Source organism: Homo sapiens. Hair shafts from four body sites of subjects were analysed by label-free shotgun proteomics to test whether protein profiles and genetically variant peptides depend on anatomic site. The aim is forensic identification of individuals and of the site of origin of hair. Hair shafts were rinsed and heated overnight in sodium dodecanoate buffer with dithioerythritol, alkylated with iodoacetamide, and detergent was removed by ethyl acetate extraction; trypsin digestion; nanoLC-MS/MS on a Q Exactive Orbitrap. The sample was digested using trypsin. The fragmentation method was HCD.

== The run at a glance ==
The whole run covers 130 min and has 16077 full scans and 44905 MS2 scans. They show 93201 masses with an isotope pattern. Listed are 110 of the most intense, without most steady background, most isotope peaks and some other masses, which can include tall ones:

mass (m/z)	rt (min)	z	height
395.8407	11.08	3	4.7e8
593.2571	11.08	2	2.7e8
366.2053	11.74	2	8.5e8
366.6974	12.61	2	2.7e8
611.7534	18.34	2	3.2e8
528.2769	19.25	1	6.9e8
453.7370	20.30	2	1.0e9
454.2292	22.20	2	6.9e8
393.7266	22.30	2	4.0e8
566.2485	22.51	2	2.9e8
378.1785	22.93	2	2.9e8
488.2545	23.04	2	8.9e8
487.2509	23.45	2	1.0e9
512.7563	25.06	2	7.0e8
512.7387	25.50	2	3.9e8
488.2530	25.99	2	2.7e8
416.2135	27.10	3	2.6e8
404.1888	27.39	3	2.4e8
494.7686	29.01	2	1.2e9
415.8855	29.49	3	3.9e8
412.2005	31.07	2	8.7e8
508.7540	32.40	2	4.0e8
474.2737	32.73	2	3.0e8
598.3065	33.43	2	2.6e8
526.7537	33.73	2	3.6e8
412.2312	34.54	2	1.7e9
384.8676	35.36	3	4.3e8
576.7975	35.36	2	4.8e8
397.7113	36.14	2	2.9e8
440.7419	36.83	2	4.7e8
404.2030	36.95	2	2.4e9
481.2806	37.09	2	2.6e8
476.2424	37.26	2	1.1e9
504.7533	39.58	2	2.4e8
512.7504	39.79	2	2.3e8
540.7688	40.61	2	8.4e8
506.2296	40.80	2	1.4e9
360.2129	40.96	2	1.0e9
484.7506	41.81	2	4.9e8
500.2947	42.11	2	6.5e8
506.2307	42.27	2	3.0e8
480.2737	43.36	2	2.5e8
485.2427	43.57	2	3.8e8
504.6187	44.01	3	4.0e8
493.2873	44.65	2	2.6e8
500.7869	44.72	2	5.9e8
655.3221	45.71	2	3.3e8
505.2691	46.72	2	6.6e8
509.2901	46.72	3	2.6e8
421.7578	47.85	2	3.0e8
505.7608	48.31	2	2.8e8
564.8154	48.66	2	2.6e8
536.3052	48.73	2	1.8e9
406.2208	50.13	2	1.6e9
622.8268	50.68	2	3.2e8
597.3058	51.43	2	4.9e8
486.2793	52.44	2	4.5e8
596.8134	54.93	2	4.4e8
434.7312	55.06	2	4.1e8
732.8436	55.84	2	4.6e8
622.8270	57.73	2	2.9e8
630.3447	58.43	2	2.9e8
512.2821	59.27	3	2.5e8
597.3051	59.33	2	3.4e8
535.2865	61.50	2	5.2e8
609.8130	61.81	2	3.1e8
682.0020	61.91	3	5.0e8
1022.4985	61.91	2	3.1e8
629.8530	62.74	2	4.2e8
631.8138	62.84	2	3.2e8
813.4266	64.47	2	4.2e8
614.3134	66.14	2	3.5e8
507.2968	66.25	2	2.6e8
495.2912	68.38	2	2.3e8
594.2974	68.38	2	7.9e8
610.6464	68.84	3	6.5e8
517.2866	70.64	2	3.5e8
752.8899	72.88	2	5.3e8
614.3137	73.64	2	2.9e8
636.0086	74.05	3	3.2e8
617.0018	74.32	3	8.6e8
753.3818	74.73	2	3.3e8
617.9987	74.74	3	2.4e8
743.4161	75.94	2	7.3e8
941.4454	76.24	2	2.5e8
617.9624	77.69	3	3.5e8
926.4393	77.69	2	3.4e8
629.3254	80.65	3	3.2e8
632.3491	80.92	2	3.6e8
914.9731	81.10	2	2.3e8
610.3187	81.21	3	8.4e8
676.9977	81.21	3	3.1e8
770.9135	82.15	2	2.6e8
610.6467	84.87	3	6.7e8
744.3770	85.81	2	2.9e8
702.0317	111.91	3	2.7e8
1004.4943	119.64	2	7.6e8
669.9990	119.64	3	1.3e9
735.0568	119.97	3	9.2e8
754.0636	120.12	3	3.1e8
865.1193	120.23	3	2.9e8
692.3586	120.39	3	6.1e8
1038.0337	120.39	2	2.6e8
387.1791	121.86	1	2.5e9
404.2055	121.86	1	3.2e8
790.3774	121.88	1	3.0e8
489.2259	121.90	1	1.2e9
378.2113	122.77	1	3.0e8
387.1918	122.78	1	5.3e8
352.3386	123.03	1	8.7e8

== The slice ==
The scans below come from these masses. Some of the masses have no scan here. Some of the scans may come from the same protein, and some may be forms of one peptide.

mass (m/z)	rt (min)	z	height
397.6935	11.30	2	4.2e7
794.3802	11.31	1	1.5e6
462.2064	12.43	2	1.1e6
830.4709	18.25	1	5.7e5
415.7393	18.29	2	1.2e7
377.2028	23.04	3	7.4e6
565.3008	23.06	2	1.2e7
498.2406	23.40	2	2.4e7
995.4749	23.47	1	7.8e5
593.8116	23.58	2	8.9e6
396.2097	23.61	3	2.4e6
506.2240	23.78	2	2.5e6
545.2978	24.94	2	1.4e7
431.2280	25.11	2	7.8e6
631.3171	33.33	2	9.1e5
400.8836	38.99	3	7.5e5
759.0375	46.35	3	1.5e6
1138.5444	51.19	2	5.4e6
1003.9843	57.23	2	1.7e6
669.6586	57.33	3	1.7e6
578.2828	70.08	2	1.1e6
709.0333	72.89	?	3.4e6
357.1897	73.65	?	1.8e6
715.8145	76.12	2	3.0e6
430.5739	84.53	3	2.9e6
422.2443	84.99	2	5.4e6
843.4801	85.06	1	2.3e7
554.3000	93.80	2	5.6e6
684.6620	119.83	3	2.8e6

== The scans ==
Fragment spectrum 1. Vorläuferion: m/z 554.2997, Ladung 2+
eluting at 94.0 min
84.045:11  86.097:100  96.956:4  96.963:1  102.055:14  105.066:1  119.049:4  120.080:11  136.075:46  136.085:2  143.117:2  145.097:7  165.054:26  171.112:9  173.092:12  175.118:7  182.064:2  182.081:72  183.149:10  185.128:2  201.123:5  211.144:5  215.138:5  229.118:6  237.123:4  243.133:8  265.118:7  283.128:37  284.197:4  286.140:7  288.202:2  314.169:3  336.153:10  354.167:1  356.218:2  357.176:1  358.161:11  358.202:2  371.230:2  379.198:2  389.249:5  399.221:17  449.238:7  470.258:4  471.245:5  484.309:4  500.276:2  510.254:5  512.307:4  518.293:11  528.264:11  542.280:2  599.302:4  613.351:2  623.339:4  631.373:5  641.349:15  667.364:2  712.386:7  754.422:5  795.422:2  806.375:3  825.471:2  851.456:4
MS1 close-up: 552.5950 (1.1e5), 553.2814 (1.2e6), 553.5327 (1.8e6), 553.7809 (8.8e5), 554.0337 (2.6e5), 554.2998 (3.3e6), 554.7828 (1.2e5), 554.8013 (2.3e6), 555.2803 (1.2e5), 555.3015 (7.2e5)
Matched peaks: 84.045 = imm(E-H2O) | 86.097 = imm(L/I) | 102.055 = imm(E) | 136.075 = imm(Y) | 143.117 = a2 | 145.097 = AT-CO internal | 171.112 = b2 | 173.092 = AT internal | 182.081 = y1 | 185.128 = IA internal | 201.123 = LD-CO internal | 215.138 = IE-CO internal | 229.118 = LD internal | 243.133 = IE internal | 265.118 = y2-H2O | 283.128 = y2 | 284.197 = b3 | 286.140 = GLD internal | 314.169 = EIA internal | 336.153 = y3-H2O | 354.167 = y3 | 356.218 = IEI internal | 358.161 = DIE internal | 371.230 = a4 | 399.221 = b4 | 449.238 = y4-H2O | 471.245 = LDIE internal | 484.309 = a5 | 512.307 = b5 | 613.351 = a6 | 623.339 = b6-H2O | 641.349 = b6 | 825.471 = b8
Peptide: LGLDIEIATY
Confidence: secure

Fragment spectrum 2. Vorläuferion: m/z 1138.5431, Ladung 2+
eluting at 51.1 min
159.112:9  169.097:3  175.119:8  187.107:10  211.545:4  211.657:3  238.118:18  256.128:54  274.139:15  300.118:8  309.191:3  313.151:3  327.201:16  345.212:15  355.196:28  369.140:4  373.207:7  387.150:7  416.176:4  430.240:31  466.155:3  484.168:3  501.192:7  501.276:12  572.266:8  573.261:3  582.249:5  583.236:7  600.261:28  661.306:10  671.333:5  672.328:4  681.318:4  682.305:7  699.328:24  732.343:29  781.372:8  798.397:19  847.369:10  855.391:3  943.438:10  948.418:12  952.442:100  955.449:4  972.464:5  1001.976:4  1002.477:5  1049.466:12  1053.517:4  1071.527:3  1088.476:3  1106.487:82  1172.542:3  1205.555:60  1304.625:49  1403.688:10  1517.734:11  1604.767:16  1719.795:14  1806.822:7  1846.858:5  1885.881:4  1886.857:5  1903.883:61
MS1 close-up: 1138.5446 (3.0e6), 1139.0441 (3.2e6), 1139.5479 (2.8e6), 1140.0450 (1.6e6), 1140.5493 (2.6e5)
Matched peaks: 159.112 = a2 | 169.097 = b2-H2O | 175.119 = y1 | 187.107 = b2 | 256.128 = b3-H2O | 274.139 = b3 | 300.118 = PSN[Deamidated] internal | 345.212 = a4 | 355.196 = b4-H2O | 373.207 = b4 | 387.150 = PSN[Deamidated]S internal | 416.176 = N[Deamidated]SNV internal | 430.240 = y4 | 501.192 = PSN[Deamidated]SN internal | 501.276 = y5 | 600.261 = PSN[Deamidated]SNV internal | 661.306 = y6 | 732.343 = y7 | 847.369 = y8 | 943.438 = y19-H2O++ | 948.418 = y9 | 952.442 = y19++ | 972.464 = b10 | 1001.976 = y20++ | 1002.477 = y20++ 13C | 1049.466 = y10 | 1053.517 = b11-H2O | 1071.527 = b11 | 1088.476 = y11-H2O | 1106.487 = y11 | 1205.555 = y12 | 1304.625 = y13 | 1403.688 = y14 | 1517.734 = y15 | 1604.767 = y16 | 1719.795 = y17 | 1806.822 = y18 | 1846.858 = b19 | 1885.881 = y19-H2O | 1886.857 = y19-NH3 | 1903.883 = y19
Peptide: VSSVPSN[Deamidated]SNVVVGTTN[Deamidated]AC[Carbamidomethyl]APSAR
Confidence: secure

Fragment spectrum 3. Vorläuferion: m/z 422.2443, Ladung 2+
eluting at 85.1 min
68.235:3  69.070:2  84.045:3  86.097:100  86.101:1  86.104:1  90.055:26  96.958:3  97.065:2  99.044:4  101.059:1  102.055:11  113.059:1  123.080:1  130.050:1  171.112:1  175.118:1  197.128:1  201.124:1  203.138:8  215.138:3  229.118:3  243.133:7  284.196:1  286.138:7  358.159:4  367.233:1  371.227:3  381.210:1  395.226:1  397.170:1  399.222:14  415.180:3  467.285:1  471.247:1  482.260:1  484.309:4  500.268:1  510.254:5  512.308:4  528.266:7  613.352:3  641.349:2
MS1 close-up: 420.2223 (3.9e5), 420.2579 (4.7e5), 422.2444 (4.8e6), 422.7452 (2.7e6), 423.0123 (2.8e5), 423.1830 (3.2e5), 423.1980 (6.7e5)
Relative to scan 1, the neutral mass is about 264.11 Da lighter. The peaks in common include scan 1's b2, b3, b4, b5 and b6. Moved by the same mass: that scan's y3 to 90.055 (y1 here).
Matched peaks: 84.045 = imm(E-H2O) | 86.097 = imm(L/I) | 90.055 = y1 | 102.055 = imm(E) | 171.112 = b2 | 201.124 = LD-CO internal | 203.138 = y2 | 215.138 = IE-CO internal | 229.118 = LD internal | 243.133 = IE internal | 284.196 = b3 | 286.138 = GLD internal | 358.159 = DIE internal | 371.227 = a4 | 381.210 = b4-H2O | 399.222 = b4 | 471.247 = LDIE internal | 484.309 = a5 | 512.308 = b5 | 613.352 = a6 | 641.349 = b6
Peptide: LGLDIEIA
Confidence: secure

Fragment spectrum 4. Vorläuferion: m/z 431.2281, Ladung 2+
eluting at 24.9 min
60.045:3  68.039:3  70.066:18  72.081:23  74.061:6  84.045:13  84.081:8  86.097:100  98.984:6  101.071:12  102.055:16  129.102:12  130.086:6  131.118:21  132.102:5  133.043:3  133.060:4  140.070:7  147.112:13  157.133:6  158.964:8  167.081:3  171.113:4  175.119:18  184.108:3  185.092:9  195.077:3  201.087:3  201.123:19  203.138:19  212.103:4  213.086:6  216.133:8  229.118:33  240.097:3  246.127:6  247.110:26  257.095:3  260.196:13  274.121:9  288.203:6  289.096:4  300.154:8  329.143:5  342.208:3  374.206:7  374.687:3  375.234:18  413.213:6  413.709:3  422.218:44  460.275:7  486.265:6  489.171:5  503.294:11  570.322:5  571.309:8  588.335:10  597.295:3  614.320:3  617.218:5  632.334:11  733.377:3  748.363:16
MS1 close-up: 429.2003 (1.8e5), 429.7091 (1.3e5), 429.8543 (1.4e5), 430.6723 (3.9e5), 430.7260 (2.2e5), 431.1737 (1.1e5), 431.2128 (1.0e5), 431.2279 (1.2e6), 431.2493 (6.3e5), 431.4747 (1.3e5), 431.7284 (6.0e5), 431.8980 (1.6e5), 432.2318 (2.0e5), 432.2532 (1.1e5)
Matched peaks: 84.045 = imm(E-H2O) | 84.081 = imm(K-NH3) | 86.097 = imm(L/I) | 101.071 = imm(Q) | 102.055 = imm(E) | 129.102 = y1-H2O | 130.086 = y1-NH3 | 133.043 = imm(C(cam)) | 147.112 = y1 | 246.127 = a2 | 260.196 = y2 | 274.121 = b2 | 329.143 = QAE internal | 374.687 = y6++ | 422.218 = precursor-H2O++ | 460.275 = y4 | 489.171 = C[Carbamidomethyl]QAE internal | 570.322 = y5-H2O | 571.309 = y5-NH3 | 588.335 = y5 | 748.363 = y6
Peptide: LC[Carbamidomethyl]QAELK
Confidence: secure

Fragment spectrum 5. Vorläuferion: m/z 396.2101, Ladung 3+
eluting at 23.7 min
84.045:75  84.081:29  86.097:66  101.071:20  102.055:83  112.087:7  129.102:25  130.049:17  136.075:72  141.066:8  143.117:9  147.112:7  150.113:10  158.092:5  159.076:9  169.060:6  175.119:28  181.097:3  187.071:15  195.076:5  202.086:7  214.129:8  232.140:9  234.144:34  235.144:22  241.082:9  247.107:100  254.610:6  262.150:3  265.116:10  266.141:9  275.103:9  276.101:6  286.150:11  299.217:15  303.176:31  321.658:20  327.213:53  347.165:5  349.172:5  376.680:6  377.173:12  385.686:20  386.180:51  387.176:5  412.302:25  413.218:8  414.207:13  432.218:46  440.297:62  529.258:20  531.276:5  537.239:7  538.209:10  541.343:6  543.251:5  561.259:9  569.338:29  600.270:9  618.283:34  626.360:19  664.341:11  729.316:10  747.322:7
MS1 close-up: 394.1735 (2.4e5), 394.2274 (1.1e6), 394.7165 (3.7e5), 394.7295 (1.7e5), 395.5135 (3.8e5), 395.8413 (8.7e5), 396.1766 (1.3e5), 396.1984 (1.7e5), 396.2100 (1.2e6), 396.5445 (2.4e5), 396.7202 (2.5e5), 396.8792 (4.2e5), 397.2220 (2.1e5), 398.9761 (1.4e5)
Matched peaks: 84.045 = imm(E-H2O) | 86.097 = imm(L/I) | 101.071 = imm(Q) | 102.055 = imm(E) | 112.087 = imm(R-NH3) | 158.092 = y1-NH3 | 175.119 = y1 | 214.129 = b1 | 286.150 = y2-NH3 | 299.217 = a2 | 303.176 = y2 | 327.213 = b2 | 412.302 = a3 | 414.207 = y3-H2O | 432.218 = y3 | 440.297 = b3 | 541.343 = a4 | 543.251 = y4-H2O | 561.259 = y4 | 569.338 = b4 | 600.270 = y5-H2O | 618.283 = y5 | 626.360 = b5 | 729.316 = y6-H2O | 747.322 = y6
Peptide: [Carbamidomethyl]-RLLEGEEQR
Confidence: probable

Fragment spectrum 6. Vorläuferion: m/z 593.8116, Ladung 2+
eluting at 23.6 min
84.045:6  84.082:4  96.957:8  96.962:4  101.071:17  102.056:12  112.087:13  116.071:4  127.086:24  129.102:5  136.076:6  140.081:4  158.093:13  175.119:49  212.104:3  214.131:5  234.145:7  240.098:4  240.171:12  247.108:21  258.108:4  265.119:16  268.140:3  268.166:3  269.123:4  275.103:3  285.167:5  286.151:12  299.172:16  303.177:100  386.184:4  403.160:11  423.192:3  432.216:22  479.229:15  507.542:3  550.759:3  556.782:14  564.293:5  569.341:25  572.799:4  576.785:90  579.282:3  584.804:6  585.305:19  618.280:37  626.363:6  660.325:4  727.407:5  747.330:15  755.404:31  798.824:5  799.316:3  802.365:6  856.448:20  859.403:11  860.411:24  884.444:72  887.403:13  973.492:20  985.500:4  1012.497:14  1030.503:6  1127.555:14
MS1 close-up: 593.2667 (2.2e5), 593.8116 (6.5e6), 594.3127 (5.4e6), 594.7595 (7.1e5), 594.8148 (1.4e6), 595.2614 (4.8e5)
The same neutral mass as scan 5, at another charge and at about the same time. Shared peaks include that scan's b1, b4, b5, y1, y2, y3, y5 and y6.
Matched peaks: 84.045 = imm(E-H2O) | 101.071 = imm(Q) | 102.056 = imm(E) | 112.087 = imm(R-NH3) | 158.093 = y1-NH3 | 175.119 = y1 | 214.131 = b1 | 240.098 = EQ-H2O internal | 258.108 = EQ internal | 285.167 = y2-H2O | 286.151 = y2-NH3 | 303.177 = y2 | 432.216 = y3 | 569.341 = b4 | 584.804 = precursor-H2O++ | 585.305 = precursor-NH3++ | 618.280 = y5 | 626.363 = b5 | 727.407 = a6 | 747.330 = y6 | 755.404 = b6 | 856.448 = a7 | 860.411 = y7 | 884.444 = b7 | 973.492 = y8 | 1012.497 = b8
Peptide: [Carbamidomethyl]-RLLEGEEQR
Confidence: probable

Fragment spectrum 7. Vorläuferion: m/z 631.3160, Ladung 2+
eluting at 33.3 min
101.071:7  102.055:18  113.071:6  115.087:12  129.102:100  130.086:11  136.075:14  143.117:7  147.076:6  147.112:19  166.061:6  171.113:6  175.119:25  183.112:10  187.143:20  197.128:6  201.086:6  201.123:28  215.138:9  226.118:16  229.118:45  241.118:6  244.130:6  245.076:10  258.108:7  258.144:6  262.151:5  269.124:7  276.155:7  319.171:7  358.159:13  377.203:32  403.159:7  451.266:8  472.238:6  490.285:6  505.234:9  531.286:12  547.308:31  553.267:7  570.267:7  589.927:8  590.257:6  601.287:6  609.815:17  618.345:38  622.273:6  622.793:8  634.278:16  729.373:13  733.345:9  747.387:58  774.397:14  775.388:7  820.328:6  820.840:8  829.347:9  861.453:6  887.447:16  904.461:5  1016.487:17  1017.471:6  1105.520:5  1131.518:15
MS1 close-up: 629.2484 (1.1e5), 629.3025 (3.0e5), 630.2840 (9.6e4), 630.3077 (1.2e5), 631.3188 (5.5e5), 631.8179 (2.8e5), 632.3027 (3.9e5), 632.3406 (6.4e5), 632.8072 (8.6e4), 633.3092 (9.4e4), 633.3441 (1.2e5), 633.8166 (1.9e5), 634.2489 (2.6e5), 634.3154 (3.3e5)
Matched peaks: 102.055 = imm(E) | 129.102 = y1-H2O | 130.086 = y1-NH3 | 143.117 = GI-CO internal | 147.112 = y1 | 171.113 = GI internal | 187.143 = IT-CO internal | 197.128 = IT-H2O internal | 201.086 = EA internal | 201.123 = a2 | 215.138 = IT internal | 229.118 = b2 | 245.076 = DE internal | 258.108 = EAG internal | 258.144 = y2-H2O | 276.155 = y2 | 358.159 = b3 | 377.203 = y3 | 490.285 = y4 | 547.308 = y5 | 618.345 = y6 | 729.373 = y7-H2O | 747.387 = y7 | 887.447 = y8-NH3 | 1016.487 = y9-NH3 | 1131.518 = y10-NH3
Peptide: LDER[Deamidated]EAGITEK
Confidence: probable

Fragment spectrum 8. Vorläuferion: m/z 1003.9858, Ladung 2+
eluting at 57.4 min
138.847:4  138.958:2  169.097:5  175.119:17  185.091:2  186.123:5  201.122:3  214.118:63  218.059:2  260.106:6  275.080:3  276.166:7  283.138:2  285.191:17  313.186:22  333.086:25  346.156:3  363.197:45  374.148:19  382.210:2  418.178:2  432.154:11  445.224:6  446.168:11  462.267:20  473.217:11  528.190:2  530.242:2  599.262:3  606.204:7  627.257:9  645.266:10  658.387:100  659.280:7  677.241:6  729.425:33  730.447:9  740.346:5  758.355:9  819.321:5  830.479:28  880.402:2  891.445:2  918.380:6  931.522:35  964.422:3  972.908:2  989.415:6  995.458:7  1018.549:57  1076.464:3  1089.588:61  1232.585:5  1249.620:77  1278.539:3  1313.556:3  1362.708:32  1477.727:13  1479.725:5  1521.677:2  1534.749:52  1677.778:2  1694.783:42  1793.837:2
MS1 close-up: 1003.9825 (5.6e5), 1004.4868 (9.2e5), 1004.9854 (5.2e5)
Matched peaks: 169.097 = AP internal | 175.119 = y1 | 186.123 = a3 | 214.118 = b3 | 218.059 = C[Carbamidomethyl]G internal | 260.106 = VC[Carbamidomethyl] internal | 276.166 = y2 | 285.191 = a4 | 313.186 = b4 | 333.086 = C[Carbamidomethyl]GD internal | 363.197 = y3 | 432.154 = VC[Carbamidomethyl]GD internal | 445.224 = a5 | 446.168 = C[Carbamidomethyl]GDL internal | 462.267 = y4 | 473.217 = b5 | 530.242 = b6 | 627.257 = b7-H2O | 645.266 = b7 | 658.387 = y6 | 729.425 = y7 | 740.346 = b8-H2O | 758.355 = b8 | 830.479 = y8 | 918.380 = b9 | 931.522 = y9 | 989.415 = b10 | 1018.549 = y10 | 1089.588 = y11 | 1232.585 = y12-NH3 | 1249.620 = y12 | 1278.539 = b13 | 1362.708 = y13 | 1477.727 = y14 | 1534.749 = y15 | 1694.783 = y16 | 1793.837 = y17
Peptide: GGVVC[Carbamidomethyl]GDLC[Carbamidomethyl]ASTTAPVVSTR
Confidence: secure

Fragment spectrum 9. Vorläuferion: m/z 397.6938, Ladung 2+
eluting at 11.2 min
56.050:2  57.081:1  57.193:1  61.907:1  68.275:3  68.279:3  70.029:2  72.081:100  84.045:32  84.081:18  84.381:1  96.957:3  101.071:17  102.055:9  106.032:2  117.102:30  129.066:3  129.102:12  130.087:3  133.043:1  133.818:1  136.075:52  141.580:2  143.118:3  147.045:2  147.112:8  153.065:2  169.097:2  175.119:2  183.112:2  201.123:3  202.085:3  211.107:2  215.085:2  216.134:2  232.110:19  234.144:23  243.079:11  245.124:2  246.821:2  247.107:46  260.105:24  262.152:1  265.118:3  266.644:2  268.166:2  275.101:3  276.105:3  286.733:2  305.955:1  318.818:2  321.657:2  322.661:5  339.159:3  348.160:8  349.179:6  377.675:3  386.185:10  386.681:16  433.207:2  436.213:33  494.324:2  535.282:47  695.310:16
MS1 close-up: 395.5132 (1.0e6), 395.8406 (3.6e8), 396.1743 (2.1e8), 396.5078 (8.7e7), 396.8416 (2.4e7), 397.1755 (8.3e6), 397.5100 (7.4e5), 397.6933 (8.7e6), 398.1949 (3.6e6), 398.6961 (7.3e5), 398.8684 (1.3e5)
Matched peaks: 72.081 = imm(V) | 133.043 = imm(C(cam)) | 175.119 = y1 | 232.110 = a2 | 245.124 = y2-NH3 | 260.105 = b2 | 262.152 = y2 | 339.159 = y6-H2O++ | 348.160 = y6++ | 349.179 = y3 | 436.213 = y4 | 535.282 = y5 | 695.310 = y6
Peptide: VC[Carbamidomethyl]VSSSR
Confidence: secure

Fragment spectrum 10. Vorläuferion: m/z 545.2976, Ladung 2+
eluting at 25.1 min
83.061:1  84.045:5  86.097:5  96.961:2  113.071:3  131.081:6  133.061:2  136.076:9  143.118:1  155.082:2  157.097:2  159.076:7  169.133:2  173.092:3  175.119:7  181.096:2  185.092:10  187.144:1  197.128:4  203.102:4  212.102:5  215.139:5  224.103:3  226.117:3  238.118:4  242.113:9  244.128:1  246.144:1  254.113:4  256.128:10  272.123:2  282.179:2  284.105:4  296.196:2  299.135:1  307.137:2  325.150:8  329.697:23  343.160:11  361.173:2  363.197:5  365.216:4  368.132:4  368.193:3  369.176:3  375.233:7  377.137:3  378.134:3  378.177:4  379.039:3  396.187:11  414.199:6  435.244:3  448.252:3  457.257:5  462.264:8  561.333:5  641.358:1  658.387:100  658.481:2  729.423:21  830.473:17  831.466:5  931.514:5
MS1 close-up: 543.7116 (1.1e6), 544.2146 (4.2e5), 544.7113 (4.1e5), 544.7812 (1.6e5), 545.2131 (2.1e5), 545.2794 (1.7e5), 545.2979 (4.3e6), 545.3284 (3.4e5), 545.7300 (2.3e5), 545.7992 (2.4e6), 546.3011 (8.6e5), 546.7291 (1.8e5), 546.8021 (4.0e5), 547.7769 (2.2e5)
Compared with scan 8, this peptide measures about 917.38 Da lighter. Recurring here: that scan's y1, y3, y4, y6, y7, y8 and y9.
Matched peaks: 131.081 = a2 | 155.082 = TA-H2O internal | 159.076 = b2 | 169.133 = PV-CO internal | 173.092 = TA internal | 175.119 = y1 | 185.092 = TT-H2O internal | 197.128 = PV internal | 203.102 = TT internal | 242.113 = b3-H2O | 296.196 = PVV internal | 329.697 = y6++ | 343.160 = b4-H2O | 361.173 = b4 | 363.197 = y3 | 365.216 = y7++ | 414.199 = b5-H2O | 457.257 = y9-H2O++ | 462.264 = y4 | 561.333 = y5 | 641.358 = y6-NH3 | 658.387 = y6 | 729.423 = y7 | 830.473 = y8 | 931.514 = y9
Peptide: ASTTAPVVSTR
Confidence: secure

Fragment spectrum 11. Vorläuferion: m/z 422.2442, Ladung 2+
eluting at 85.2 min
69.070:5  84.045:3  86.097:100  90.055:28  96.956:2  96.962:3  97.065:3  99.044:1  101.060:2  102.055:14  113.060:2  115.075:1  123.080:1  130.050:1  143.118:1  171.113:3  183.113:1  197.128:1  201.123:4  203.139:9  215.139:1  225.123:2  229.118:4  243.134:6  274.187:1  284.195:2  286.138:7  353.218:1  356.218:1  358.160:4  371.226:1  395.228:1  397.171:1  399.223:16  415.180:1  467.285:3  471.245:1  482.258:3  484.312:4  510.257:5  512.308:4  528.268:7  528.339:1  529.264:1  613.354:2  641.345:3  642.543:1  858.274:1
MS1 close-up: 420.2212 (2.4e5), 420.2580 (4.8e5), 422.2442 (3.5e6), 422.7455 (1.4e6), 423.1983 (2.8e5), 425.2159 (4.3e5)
The same precursor as scan 3 and at about the same time. The peaks in common include scan 3's b2, b3, b4, b5, b6, y1 and y2.
Matched peaks: 84.045 = imm(E-H2O) | 86.097 = imm(L/I) | 90.055 = y1 | 102.055 = imm(E) | 143.118 = a2 | 171.113 = b2 | 201.123 = LD-CO internal | 203.139 = y2 | 215.139 = IE-CO internal | 225.123 = IE-H2O internal | 229.118 = LD internal | 243.134 = IE internal | 284.195 = b3 | 286.138 = GLD internal | 356.218 = IEI internal | 358.160 = DIE internal | 371.226 = a4 | 399.223 = b4 | 471.245 = LDIE internal | 484.312 = a5 | 512.308 = b5 | 613.354 = a6 | 641.345 = b6
Peptide: LGLDIEIA
Confidence: secure

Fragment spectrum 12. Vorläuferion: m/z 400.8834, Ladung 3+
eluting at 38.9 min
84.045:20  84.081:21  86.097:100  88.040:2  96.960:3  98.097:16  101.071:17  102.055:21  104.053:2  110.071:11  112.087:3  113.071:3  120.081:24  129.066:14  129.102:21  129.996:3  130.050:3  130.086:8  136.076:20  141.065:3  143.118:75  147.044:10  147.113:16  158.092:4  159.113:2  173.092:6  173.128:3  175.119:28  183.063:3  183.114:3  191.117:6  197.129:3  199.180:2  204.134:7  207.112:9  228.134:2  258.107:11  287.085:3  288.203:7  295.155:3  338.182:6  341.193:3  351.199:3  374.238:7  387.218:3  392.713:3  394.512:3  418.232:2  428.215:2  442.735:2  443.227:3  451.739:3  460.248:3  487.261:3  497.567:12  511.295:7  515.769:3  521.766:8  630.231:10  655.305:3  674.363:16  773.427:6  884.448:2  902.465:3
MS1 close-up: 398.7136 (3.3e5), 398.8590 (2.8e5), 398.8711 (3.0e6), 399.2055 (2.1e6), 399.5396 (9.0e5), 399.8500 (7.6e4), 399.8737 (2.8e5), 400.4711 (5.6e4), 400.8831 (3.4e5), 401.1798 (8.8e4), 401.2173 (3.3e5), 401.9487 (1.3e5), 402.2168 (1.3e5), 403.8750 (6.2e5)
Matched peaks: 84.045 = imm(E-H2O) | 84.081 = imm(K-NH3) | 86.097 = imm(L/I) | 101.071 = GA-CO internal | 102.055 = imm(E) | 110.071 = imm(H) | 129.066 = GA internal | 129.102 = y1-H2O | 130.086 = y1-NH3 | 136.076 = imm(Y) | 143.118 = a1 | 147.113 = y1 | 228.134 = b2 | 258.107 = GAE internal | 374.238 = y3 | 387.218 = y6++ | 428.215 = b4 | 442.735 = y7-H2O++ | 443.227 = y7-NH3++ | 451.739 = y7++ | 487.261 = y8++ | 511.295 = y4 | 515.769 = y9++ | 674.363 = y5 | 773.427 = y6 | 884.448 = y7-H2O | 902.465 = y7
Peptide: [Carbamidomethyl]-IGAEVYHNLK
Confidence: probable

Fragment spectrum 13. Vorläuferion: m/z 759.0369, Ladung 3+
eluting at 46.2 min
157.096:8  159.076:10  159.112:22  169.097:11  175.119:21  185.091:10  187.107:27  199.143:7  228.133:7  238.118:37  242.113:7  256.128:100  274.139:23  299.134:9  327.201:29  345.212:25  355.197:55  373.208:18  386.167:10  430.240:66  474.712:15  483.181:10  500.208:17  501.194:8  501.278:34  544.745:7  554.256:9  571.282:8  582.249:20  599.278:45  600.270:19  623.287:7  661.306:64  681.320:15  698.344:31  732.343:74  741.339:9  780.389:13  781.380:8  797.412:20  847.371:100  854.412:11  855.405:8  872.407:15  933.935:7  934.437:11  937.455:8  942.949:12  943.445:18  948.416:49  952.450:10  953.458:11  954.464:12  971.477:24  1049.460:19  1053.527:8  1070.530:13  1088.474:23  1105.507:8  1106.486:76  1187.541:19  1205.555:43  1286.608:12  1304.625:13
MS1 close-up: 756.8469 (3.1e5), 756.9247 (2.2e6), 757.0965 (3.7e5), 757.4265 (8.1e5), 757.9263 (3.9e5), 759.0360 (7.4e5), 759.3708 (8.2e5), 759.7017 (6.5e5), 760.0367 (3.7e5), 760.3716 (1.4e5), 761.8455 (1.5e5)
Against scan 2, the neutral mass is about 0.98 Da lighter. Recurring here: scan 2's y6, y7, y8, y9, y10, y11, y12 and y13. Shifted by that mass: that scan's b10 to 971.477.
Matched peaks: 157.096 = VG internal | 159.076 = GT internal | 159.112 = a2 | 169.097 = b2-H2O | 175.119 = y1 | 185.091 = PS internal | 187.107 = b2 | 199.143 = VV internal | 256.128 = b3-H2O | 274.139 = b3 | 299.134 = PSN internal | 345.212 = a4 | 355.197 = b4-H2O | 373.208 = b4 | 386.167 = PSNS internal | 430.240 = y4 | 474.712 = y9++ | 500.208 = PSNSN internal | 501.278 = y5 | 544.745 = y11-H2O++ | 599.278 = PSNSNV internal | 661.306 = y6 | 732.343 = y7 | 741.339 = b8-NH3 | 847.371 = y8 | 872.407 = b9 | 942.949 = y19-H2O++ | 943.445 = y19-NH3++ | 948.416 = y9 | 953.458 = b10-H2O | 954.464 = b10-H2O 13C | 971.477 = b10 | 1049.460 = y10 | 1053.527 = b11-NH3 | 1088.474 = y11-H2O | 1106.486 = y11 | 1187.541 = y12-H2O | 1205.555 = y12 | 1286.608 = y13-H2O | 1304.625 = y13
Peptide: VSSVPSNSNVVVGTTN[Deamidated]AC[Carbamidomethyl]APSAR
Confidence: secure

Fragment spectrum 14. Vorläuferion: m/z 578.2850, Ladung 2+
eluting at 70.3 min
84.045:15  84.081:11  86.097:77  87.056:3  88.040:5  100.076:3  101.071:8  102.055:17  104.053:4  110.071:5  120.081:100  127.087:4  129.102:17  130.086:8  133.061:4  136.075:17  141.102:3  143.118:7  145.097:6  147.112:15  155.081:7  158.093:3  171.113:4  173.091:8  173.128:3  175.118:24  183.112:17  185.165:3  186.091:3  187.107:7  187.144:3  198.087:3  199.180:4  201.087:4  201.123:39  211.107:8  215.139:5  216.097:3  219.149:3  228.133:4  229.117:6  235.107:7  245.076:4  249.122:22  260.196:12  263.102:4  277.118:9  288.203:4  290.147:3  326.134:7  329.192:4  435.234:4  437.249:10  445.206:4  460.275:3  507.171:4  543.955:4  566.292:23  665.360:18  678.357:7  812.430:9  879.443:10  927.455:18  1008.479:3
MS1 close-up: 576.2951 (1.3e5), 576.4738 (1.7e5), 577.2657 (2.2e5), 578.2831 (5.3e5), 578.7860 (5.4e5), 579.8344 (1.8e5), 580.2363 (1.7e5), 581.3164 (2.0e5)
Matched peaks: 84.045 = imm(E-H2O) | 88.040 = imm(D) | 102.055 = a1 | 120.081 = imm(F) | 136.075 = imm(Y) | 158.093 = y1-NH3 | 175.118 = y1 | 201.123 = a2 | 211.107 = b2-H2O | 229.117 = b2 | 235.107 = DF-CO internal | 263.102 = DF internal | 326.134 = b3-H2O | 437.249 = y3 | 566.292 = y4 | 665.360 = y5 | 812.430 = y6 | 927.455 = y7
Peptide: EVDFVEYVR
Confidence: secure

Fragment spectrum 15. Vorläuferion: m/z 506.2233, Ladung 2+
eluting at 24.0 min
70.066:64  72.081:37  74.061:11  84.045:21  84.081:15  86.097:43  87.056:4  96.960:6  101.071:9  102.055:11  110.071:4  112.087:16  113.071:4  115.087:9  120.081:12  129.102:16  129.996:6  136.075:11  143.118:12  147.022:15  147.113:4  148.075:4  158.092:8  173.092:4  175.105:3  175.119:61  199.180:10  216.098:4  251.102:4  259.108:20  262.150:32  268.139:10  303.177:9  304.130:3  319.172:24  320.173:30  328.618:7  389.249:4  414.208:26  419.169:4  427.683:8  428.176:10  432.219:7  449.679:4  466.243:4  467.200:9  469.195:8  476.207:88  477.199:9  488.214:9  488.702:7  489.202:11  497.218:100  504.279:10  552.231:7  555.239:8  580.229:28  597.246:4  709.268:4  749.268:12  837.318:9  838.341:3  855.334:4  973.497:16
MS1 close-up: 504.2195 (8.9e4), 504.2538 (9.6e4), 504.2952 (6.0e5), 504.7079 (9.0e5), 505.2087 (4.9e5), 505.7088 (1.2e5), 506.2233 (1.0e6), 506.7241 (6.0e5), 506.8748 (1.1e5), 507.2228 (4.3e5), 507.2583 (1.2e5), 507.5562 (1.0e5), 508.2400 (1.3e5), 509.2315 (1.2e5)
Against scan 5, the neutral mass is about 175.18 Da lighter. The peaks in common include scan 5's y1, y2 and y3.
Matched peaks: 84.045 = imm(E-H2O) | 86.097 = imm(L/I) | 101.071 = imm(Q) | 102.055 = imm(E) | 112.087 = imm(R-NH3) | 158.092 = y1-NH3 | 175.119 = y1 | 199.180 = a2 | 303.177 = y2 | 414.208 = y3-H2O | 432.219 = y3 | 449.679 = y7++ | 497.218 = precursor-H2O++ | 552.231 = a5 | 580.229 = b5 | 709.268 = b6 | 837.318 = b7
Peptide: LLEGEEQR with a calcium ion in place of two protons (+37.947 Da); the site is not settled
Confidence: probable

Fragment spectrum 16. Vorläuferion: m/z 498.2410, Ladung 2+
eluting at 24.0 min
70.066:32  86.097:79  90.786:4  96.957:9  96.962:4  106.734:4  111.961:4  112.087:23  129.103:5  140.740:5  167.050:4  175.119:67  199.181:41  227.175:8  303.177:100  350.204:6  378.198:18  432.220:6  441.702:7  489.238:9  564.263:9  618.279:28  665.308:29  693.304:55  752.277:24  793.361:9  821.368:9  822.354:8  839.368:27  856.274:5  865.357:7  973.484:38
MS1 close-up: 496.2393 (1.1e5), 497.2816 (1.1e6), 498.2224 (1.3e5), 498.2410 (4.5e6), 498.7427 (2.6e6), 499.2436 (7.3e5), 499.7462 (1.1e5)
Compared with scan 15, the neutral mass is about 15.96 Da lighter. Recurring here: that scan's y1, y2 and y3. Moved by the same mass, divided by the ion's charge: that scan's b5 to 564.263, b6 to 693.304, b7 to 821.368, y7++ to 441.702.
Matched peaks: 86.097 = imm(L/I) | 112.087 = imm(R-NH3) | 175.119 = y1 | 199.181 = a2 | 227.175 = b2 | 303.177 = y2 | 350.204 = a3 | 378.198 = b3 | 432.220 = y3 | 441.702 = y7++ | 489.238 = precursor-H2O++ | 564.263 = b5 | 618.279 = y5 | 665.308 = a6 | 693.304 = b6 | 752.277 = y6-NH3 | 821.368 = b7 | 865.357 = y7-NH3
Peptide: LLEGEEQR plus a sodium ion in place of a proton (+21.982 Da), site not determined
Confidence: probable

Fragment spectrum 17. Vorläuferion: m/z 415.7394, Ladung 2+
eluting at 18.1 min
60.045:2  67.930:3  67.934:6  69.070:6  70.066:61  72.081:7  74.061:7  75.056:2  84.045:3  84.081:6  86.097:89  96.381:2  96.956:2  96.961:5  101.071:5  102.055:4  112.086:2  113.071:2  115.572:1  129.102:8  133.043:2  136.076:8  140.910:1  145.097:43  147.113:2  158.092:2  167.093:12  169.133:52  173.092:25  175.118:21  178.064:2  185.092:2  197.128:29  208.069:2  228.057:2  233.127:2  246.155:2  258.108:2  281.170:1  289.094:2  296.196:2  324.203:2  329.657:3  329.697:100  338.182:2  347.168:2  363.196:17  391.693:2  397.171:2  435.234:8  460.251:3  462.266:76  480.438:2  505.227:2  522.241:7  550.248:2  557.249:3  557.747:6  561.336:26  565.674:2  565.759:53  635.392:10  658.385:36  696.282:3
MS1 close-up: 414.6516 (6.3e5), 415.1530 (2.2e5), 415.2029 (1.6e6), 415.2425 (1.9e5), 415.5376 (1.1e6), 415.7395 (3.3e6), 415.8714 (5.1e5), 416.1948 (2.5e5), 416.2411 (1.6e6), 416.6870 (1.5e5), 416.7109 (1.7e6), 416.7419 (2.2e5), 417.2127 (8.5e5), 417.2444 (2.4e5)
Relative to scan 10, this peptide measures about 259.12 Da lighter. Recurring here: that scan's y1, y3, y4, y5, y6 and y6++.
Matched peaks: 60.045 = imm(S) | 70.066 = imm(P) | 72.081 = imm(V) | 74.061 = a1 | 112.086 = imm(R-NH3) | 145.097 = a2 | 158.092 = y1-NH3 | 169.133 = PV-CO internal | 173.092 = b2 | 175.118 = y1 | 197.128 = PV internal | 281.170 = y5++ | 296.196 = PVV internal | 329.697 = y6++ | 363.196 = y3 | 462.266 = y4 | 561.336 = y5 | 658.385 = y6
Peptide: TAPVVSTR
Confidence: secure

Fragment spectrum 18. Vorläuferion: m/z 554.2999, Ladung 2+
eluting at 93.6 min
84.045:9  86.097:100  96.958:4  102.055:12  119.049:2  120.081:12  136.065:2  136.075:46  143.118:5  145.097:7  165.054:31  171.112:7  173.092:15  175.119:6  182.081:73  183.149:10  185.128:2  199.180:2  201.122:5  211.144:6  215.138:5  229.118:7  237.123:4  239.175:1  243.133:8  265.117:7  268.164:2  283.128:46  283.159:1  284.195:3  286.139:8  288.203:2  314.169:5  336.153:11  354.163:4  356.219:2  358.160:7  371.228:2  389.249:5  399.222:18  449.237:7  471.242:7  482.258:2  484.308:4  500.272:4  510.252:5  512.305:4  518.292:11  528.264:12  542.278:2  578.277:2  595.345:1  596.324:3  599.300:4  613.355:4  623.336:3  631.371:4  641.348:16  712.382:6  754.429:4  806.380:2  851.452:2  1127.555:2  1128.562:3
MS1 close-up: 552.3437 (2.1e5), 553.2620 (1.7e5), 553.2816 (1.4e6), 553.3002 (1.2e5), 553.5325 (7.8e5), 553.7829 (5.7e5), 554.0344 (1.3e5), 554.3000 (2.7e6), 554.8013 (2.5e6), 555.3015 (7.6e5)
The same precursor as scan 1 and at about the same time. Shared peaks include scan 1's b2, b3, b4, b5, b6, y1, y2 and y3.
Matched peaks: 84.045 = imm(E-H2O) | 86.097 = imm(L/I) | 102.055 = imm(E) | 136.075 = imm(Y) | 143.118 = a2 | 145.097 = AT-CO internal | 171.112 = b2 | 173.092 = AT internal | 182.081 = y1 | 185.128 = IA internal | 201.122 = LD-CO internal | 215.138 = IE-CO internal | 229.118 = LD internal | 243.133 = IE internal | 265.117 = y2-H2O | 283.128 = y2 | 284.195 = b3 | 286.139 = GLD internal | 314.169 = EIA internal | 336.153 = y3-H2O | 354.163 = y3 | 356.219 = IEI internal | 358.160 = DIE internal | 371.228 = a4 | 399.222 = b4 | 449.237 = y4-H2O | 471.242 = LDIE internal | 484.308 = a5 | 512.305 = b5 | 578.277 = y5-H2O | 613.355 = a6 | 623.336 = b6-H2O | 641.348 = b6 | 754.429 = b7
Peptide: LGLDIEIATY
Confidence: secure

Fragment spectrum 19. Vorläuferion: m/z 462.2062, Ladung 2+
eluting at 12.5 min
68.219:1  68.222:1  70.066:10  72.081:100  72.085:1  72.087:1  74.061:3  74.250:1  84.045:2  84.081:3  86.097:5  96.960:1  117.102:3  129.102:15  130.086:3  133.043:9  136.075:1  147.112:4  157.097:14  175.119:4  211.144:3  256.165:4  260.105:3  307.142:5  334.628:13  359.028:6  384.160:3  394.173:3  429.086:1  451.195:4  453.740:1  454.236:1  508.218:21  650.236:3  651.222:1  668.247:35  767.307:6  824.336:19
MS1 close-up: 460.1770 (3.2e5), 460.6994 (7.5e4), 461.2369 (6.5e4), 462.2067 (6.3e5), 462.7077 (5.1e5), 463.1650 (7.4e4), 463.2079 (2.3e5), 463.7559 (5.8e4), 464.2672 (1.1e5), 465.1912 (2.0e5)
Matched peaks: 72.081 = imm(V) | 84.081 = imm(K-NH3) | 129.102 = a2 | 130.086 = y1-NH3 | 133.043 = imm(C(cam)) | 147.112 = y1 | 157.097 = b2 | 256.165 = b3 | 260.105 = VC[Carbamidomethyl] internal | 307.142 = y2 | 334.628 = y6++ | 384.160 = y7++ | 394.173 = y3 | 451.195 = y4 | 508.218 = y5 | 650.236 = y6-H2O | 651.222 = y6-NH3 | 668.247 = y6 | 767.307 = y7 | 824.336 = y8
Peptide: VGVC[Carbamidomethyl]GGSC[Carbamidomethyl]K
Confidence: secure

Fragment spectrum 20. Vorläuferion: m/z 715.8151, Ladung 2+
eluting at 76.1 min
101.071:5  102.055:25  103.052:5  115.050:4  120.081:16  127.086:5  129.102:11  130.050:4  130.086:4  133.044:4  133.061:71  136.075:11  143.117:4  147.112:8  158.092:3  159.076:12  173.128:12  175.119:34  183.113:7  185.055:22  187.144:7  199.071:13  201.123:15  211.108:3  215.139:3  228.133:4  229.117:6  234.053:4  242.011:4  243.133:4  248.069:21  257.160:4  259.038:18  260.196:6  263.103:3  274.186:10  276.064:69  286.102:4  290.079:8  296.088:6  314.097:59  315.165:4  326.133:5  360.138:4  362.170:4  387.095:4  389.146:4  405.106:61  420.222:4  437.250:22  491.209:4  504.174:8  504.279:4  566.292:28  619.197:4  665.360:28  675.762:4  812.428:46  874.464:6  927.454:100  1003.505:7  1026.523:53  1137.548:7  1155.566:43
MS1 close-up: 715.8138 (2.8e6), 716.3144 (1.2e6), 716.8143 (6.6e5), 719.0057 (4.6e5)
Relative to scan 14, this peptide measures about 275.06 Da heavier. Shared peaks include that scan's y1, y3, y4, y5, y6 and y7. Shifted by that mass: scan 14's b2 to 504.174 (b4 here).
Matched peaks: 102.055 = imm(E) | 120.081 = imm(F) | 133.044 = imm(C(cam)) | 136.075 = imm(Y) | 158.092 = y1-NH3 | 175.119 = y1 | 201.123 = EV-CO internal | 211.108 = EV-H2O internal | 229.117 = EV internal | 248.069 = a2 | 257.160 = y2-NH3 | 263.103 = DF internal | 274.186 = y2 | 276.064 = b2 | 290.079 = C[Carbamidomethyl]E internal | 362.170 = VDF internal | 387.095 = b3-H2O | 389.146 = C[Carbamidomethyl]EV internal | 405.106 = b3 | 420.222 = y3-NH3 | 437.250 = y3 | 491.209 = EVDF internal | 504.174 = b4 | 566.292 = y4 | 619.197 = b5 | 665.360 = y5 | 812.428 = y6 | 927.454 = y7 | 1026.523 = y8 | 1137.548 = y9-H2O | 1155.566 = y9
Peptide: DC[Carbamidomethyl]EVDFVEYVR
Confidence: secure

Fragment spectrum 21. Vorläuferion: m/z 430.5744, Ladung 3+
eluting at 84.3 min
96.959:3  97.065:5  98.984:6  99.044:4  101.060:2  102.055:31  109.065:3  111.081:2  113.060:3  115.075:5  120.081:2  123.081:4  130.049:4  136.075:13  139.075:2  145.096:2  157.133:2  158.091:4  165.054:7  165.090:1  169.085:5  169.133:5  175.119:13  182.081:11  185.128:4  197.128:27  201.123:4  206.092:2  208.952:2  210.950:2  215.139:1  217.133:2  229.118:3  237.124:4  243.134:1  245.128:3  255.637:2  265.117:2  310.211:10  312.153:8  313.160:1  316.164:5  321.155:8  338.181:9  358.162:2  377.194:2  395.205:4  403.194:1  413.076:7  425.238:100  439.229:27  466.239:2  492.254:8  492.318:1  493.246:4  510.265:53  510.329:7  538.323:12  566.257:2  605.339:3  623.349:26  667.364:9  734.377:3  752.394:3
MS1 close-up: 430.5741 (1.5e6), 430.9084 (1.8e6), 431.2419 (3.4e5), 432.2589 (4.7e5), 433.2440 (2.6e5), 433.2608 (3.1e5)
Matched peaks: 102.055 = imm(E) | 136.075 = imm(Y) | 157.133 = IA-CO internal | 158.091 = y1-NH3 | 169.133 = a2 | 175.119 = y1 | 185.128 = IA internal | 197.128 = b2 | 201.123 = LD-CO internal | 215.139 = IE-CO internal | 229.118 = LD internal | 237.124 = TY-CO internal | 243.134 = IE internal | 255.637 = y4++ | 265.117 = TY internal | 310.211 = b3 | 321.155 = y2-NH3 | 338.181 = y2 | 358.162 = DIE internal | 425.238 = b4 | 439.229 = y3 | 492.254 = y4-H2O | 510.265 = y4 | 510.329 = a5 | 538.323 = b5 | 605.339 = y5-H2O | 623.349 = y5 | 667.364 = b6 | 734.377 = y6-H2O | 752.394 = y6
Peptide: [Delta:H(2)C(2)]-LGLDIEIATYR
Confidence: probable

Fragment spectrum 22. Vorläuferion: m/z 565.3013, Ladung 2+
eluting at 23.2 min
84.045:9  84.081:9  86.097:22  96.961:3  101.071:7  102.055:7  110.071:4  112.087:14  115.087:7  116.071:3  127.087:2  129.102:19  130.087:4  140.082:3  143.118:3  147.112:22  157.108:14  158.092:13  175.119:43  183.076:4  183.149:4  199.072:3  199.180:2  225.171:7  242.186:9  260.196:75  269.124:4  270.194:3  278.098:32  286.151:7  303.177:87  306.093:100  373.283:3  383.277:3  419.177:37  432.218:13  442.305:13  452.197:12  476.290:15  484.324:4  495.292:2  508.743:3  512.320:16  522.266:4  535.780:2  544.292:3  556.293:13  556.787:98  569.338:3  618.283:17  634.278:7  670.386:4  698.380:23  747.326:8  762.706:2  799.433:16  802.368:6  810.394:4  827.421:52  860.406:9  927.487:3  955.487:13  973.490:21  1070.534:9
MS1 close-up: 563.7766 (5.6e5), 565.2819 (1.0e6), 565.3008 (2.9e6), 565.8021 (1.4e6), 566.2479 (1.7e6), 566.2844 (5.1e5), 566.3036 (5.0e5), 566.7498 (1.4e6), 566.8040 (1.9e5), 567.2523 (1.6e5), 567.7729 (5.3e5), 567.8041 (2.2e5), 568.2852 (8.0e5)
Relative to scan 5, this peptide measures about 57.02 Da lighter. The peaks in common include that scan's y1, y2, y3, y5 and y6. Shifted by that mass: that scan's b2 to 270.194, b3 to 383.277, b4 to 512.320, b5 to 569.338.
Matched peaks: 84.045 = imm(E-H2O) | 86.097 = imm(L/I) | 101.071 = imm(Q) | 102.055 = imm(E) | 112.087 = imm(R-NH3) | 157.108 = y1-H2O | 158.092 = y1-NH3 | 175.119 = y1 | 270.194 = b2 | 286.151 = y2-NH3 | 303.177 = y2 | 383.277 = b3 | 432.218 = y3 | 484.324 = a4 | 495.292 = b4-NH3 | 512.320 = b4 | 556.293 = precursor-H2O++ | 556.787 = precursor-NH3++ | 569.338 = b5 | 618.283 = y5 | 670.386 = a6 | 698.380 = b6 | 747.326 = y6 | 799.433 = a7 | 810.394 = b7-NH3 | 827.421 = b7 | 860.406 = y7 | 927.487 = a8 | 955.487 = b8 | 973.490 = y8
Peptide: RLLEGEEQR
Confidence: secure

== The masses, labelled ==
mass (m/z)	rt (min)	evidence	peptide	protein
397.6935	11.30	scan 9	VC[Carbamidomethyl]VSSSR	KRT86 (or a close relative)
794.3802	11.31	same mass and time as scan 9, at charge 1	VC[Carbamidomethyl]VSSSR	KRT86 (or a close relative)
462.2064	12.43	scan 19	VGVC[Carbamidomethyl]GGSC[Carbamidomethyl]K	KRT86 (or a close relative)
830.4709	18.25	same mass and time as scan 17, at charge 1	TAPVVSTR	KRT86 (or a close relative)
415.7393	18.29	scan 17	TAPVVSTR	KRT86 (or a close relative)
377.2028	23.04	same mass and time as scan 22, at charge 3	RLLEGEEQR	KRT86 (or a close relative)
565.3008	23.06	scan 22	RLLEGEEQR	KRT86 (or a close relative)
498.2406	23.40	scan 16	LLEGEEQR plus a sodium ion in place of a proton (+21.982 Da), site not determined	KRT86 (or a close relative)
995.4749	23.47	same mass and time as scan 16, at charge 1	LLEGEEQR + a sodium ion in place of a proton (+21.982 Da) (site open)	KRT86 (or a close relative)
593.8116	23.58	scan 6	[Carbamidomethyl]-RLLEGEEQR	KRT86 (or a close relative)
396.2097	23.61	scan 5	[Carbamidomethyl]-RLLEGEEQR	KRT86 (or a close relative)
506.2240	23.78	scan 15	LLEGEEQR + a calcium ion in place of two protons (+37.947 Da) (site open)	KRT86 (or a close relative)
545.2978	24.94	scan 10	ASTTAPVVSTR	KRT86 (or a close relative)
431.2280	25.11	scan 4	LC[Carbamidomethyl]QAELK	S100A3
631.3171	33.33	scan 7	LDER[Deamidated]EAGITEK	TPI1
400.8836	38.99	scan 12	[Carbamidomethyl]-IGAEVYHNLK	ENO1
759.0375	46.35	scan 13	VSSVPSNSNVVVGTTN[Deamidated]AC[Carbamidomethyl]APSAR	KRT86 (or a close relative)
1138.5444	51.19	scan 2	VSSVPSN[Deamidated]SNVVVGTTN[Deamidated]AC[Carbamidomethyl]APSAR	KRT86 (or a close relative)
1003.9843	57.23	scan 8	GGVVC[Carbamidomethyl]GDLC[Carbamidomethyl]ASTTAPVVSTR	KRT86 (or a close relative)
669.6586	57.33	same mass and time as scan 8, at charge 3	GGVVC[Carbamidomethyl]GDLC[Carbamidomethyl]ASTTAPVVSTR	KRT86 (or a close relative)
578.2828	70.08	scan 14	EVDFVEYVR	S100A3
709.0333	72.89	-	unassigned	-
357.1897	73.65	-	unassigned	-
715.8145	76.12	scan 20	DC[Carbamidomethyl]EVDFVEYVR	S100A3
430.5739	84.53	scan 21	[Delta:H(2)C(2)]-LGLDIEIATYR	KRT86 (or a close relative)
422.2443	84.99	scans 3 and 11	LGLDIEIA	KRT86 (or a close relative)
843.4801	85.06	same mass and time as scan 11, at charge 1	LGLDIEIA	KRT86 (or a close relative)
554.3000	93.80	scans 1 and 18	LGLDIEIATY	KRT86 (or a close relative)
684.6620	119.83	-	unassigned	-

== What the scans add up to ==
- Scans 1, 2, 3, 5, 6, 8, 9, 10, 11, 13, 15, 16, 17, 18, 19, 21 and 22: 11 peptides of Keratin, type II cuticular Hb6 (KRT86, O43790). These scans cover residues 397-416 and 426-484 of its 486 residues. 6 of the peptides could also come from a close relative.
- Scans 4, 14 and 20: 3 peptides of Protein S100-A3 (S100A3, P33764). These scans cover residues 29-35 and 67-77 of its 101 residues.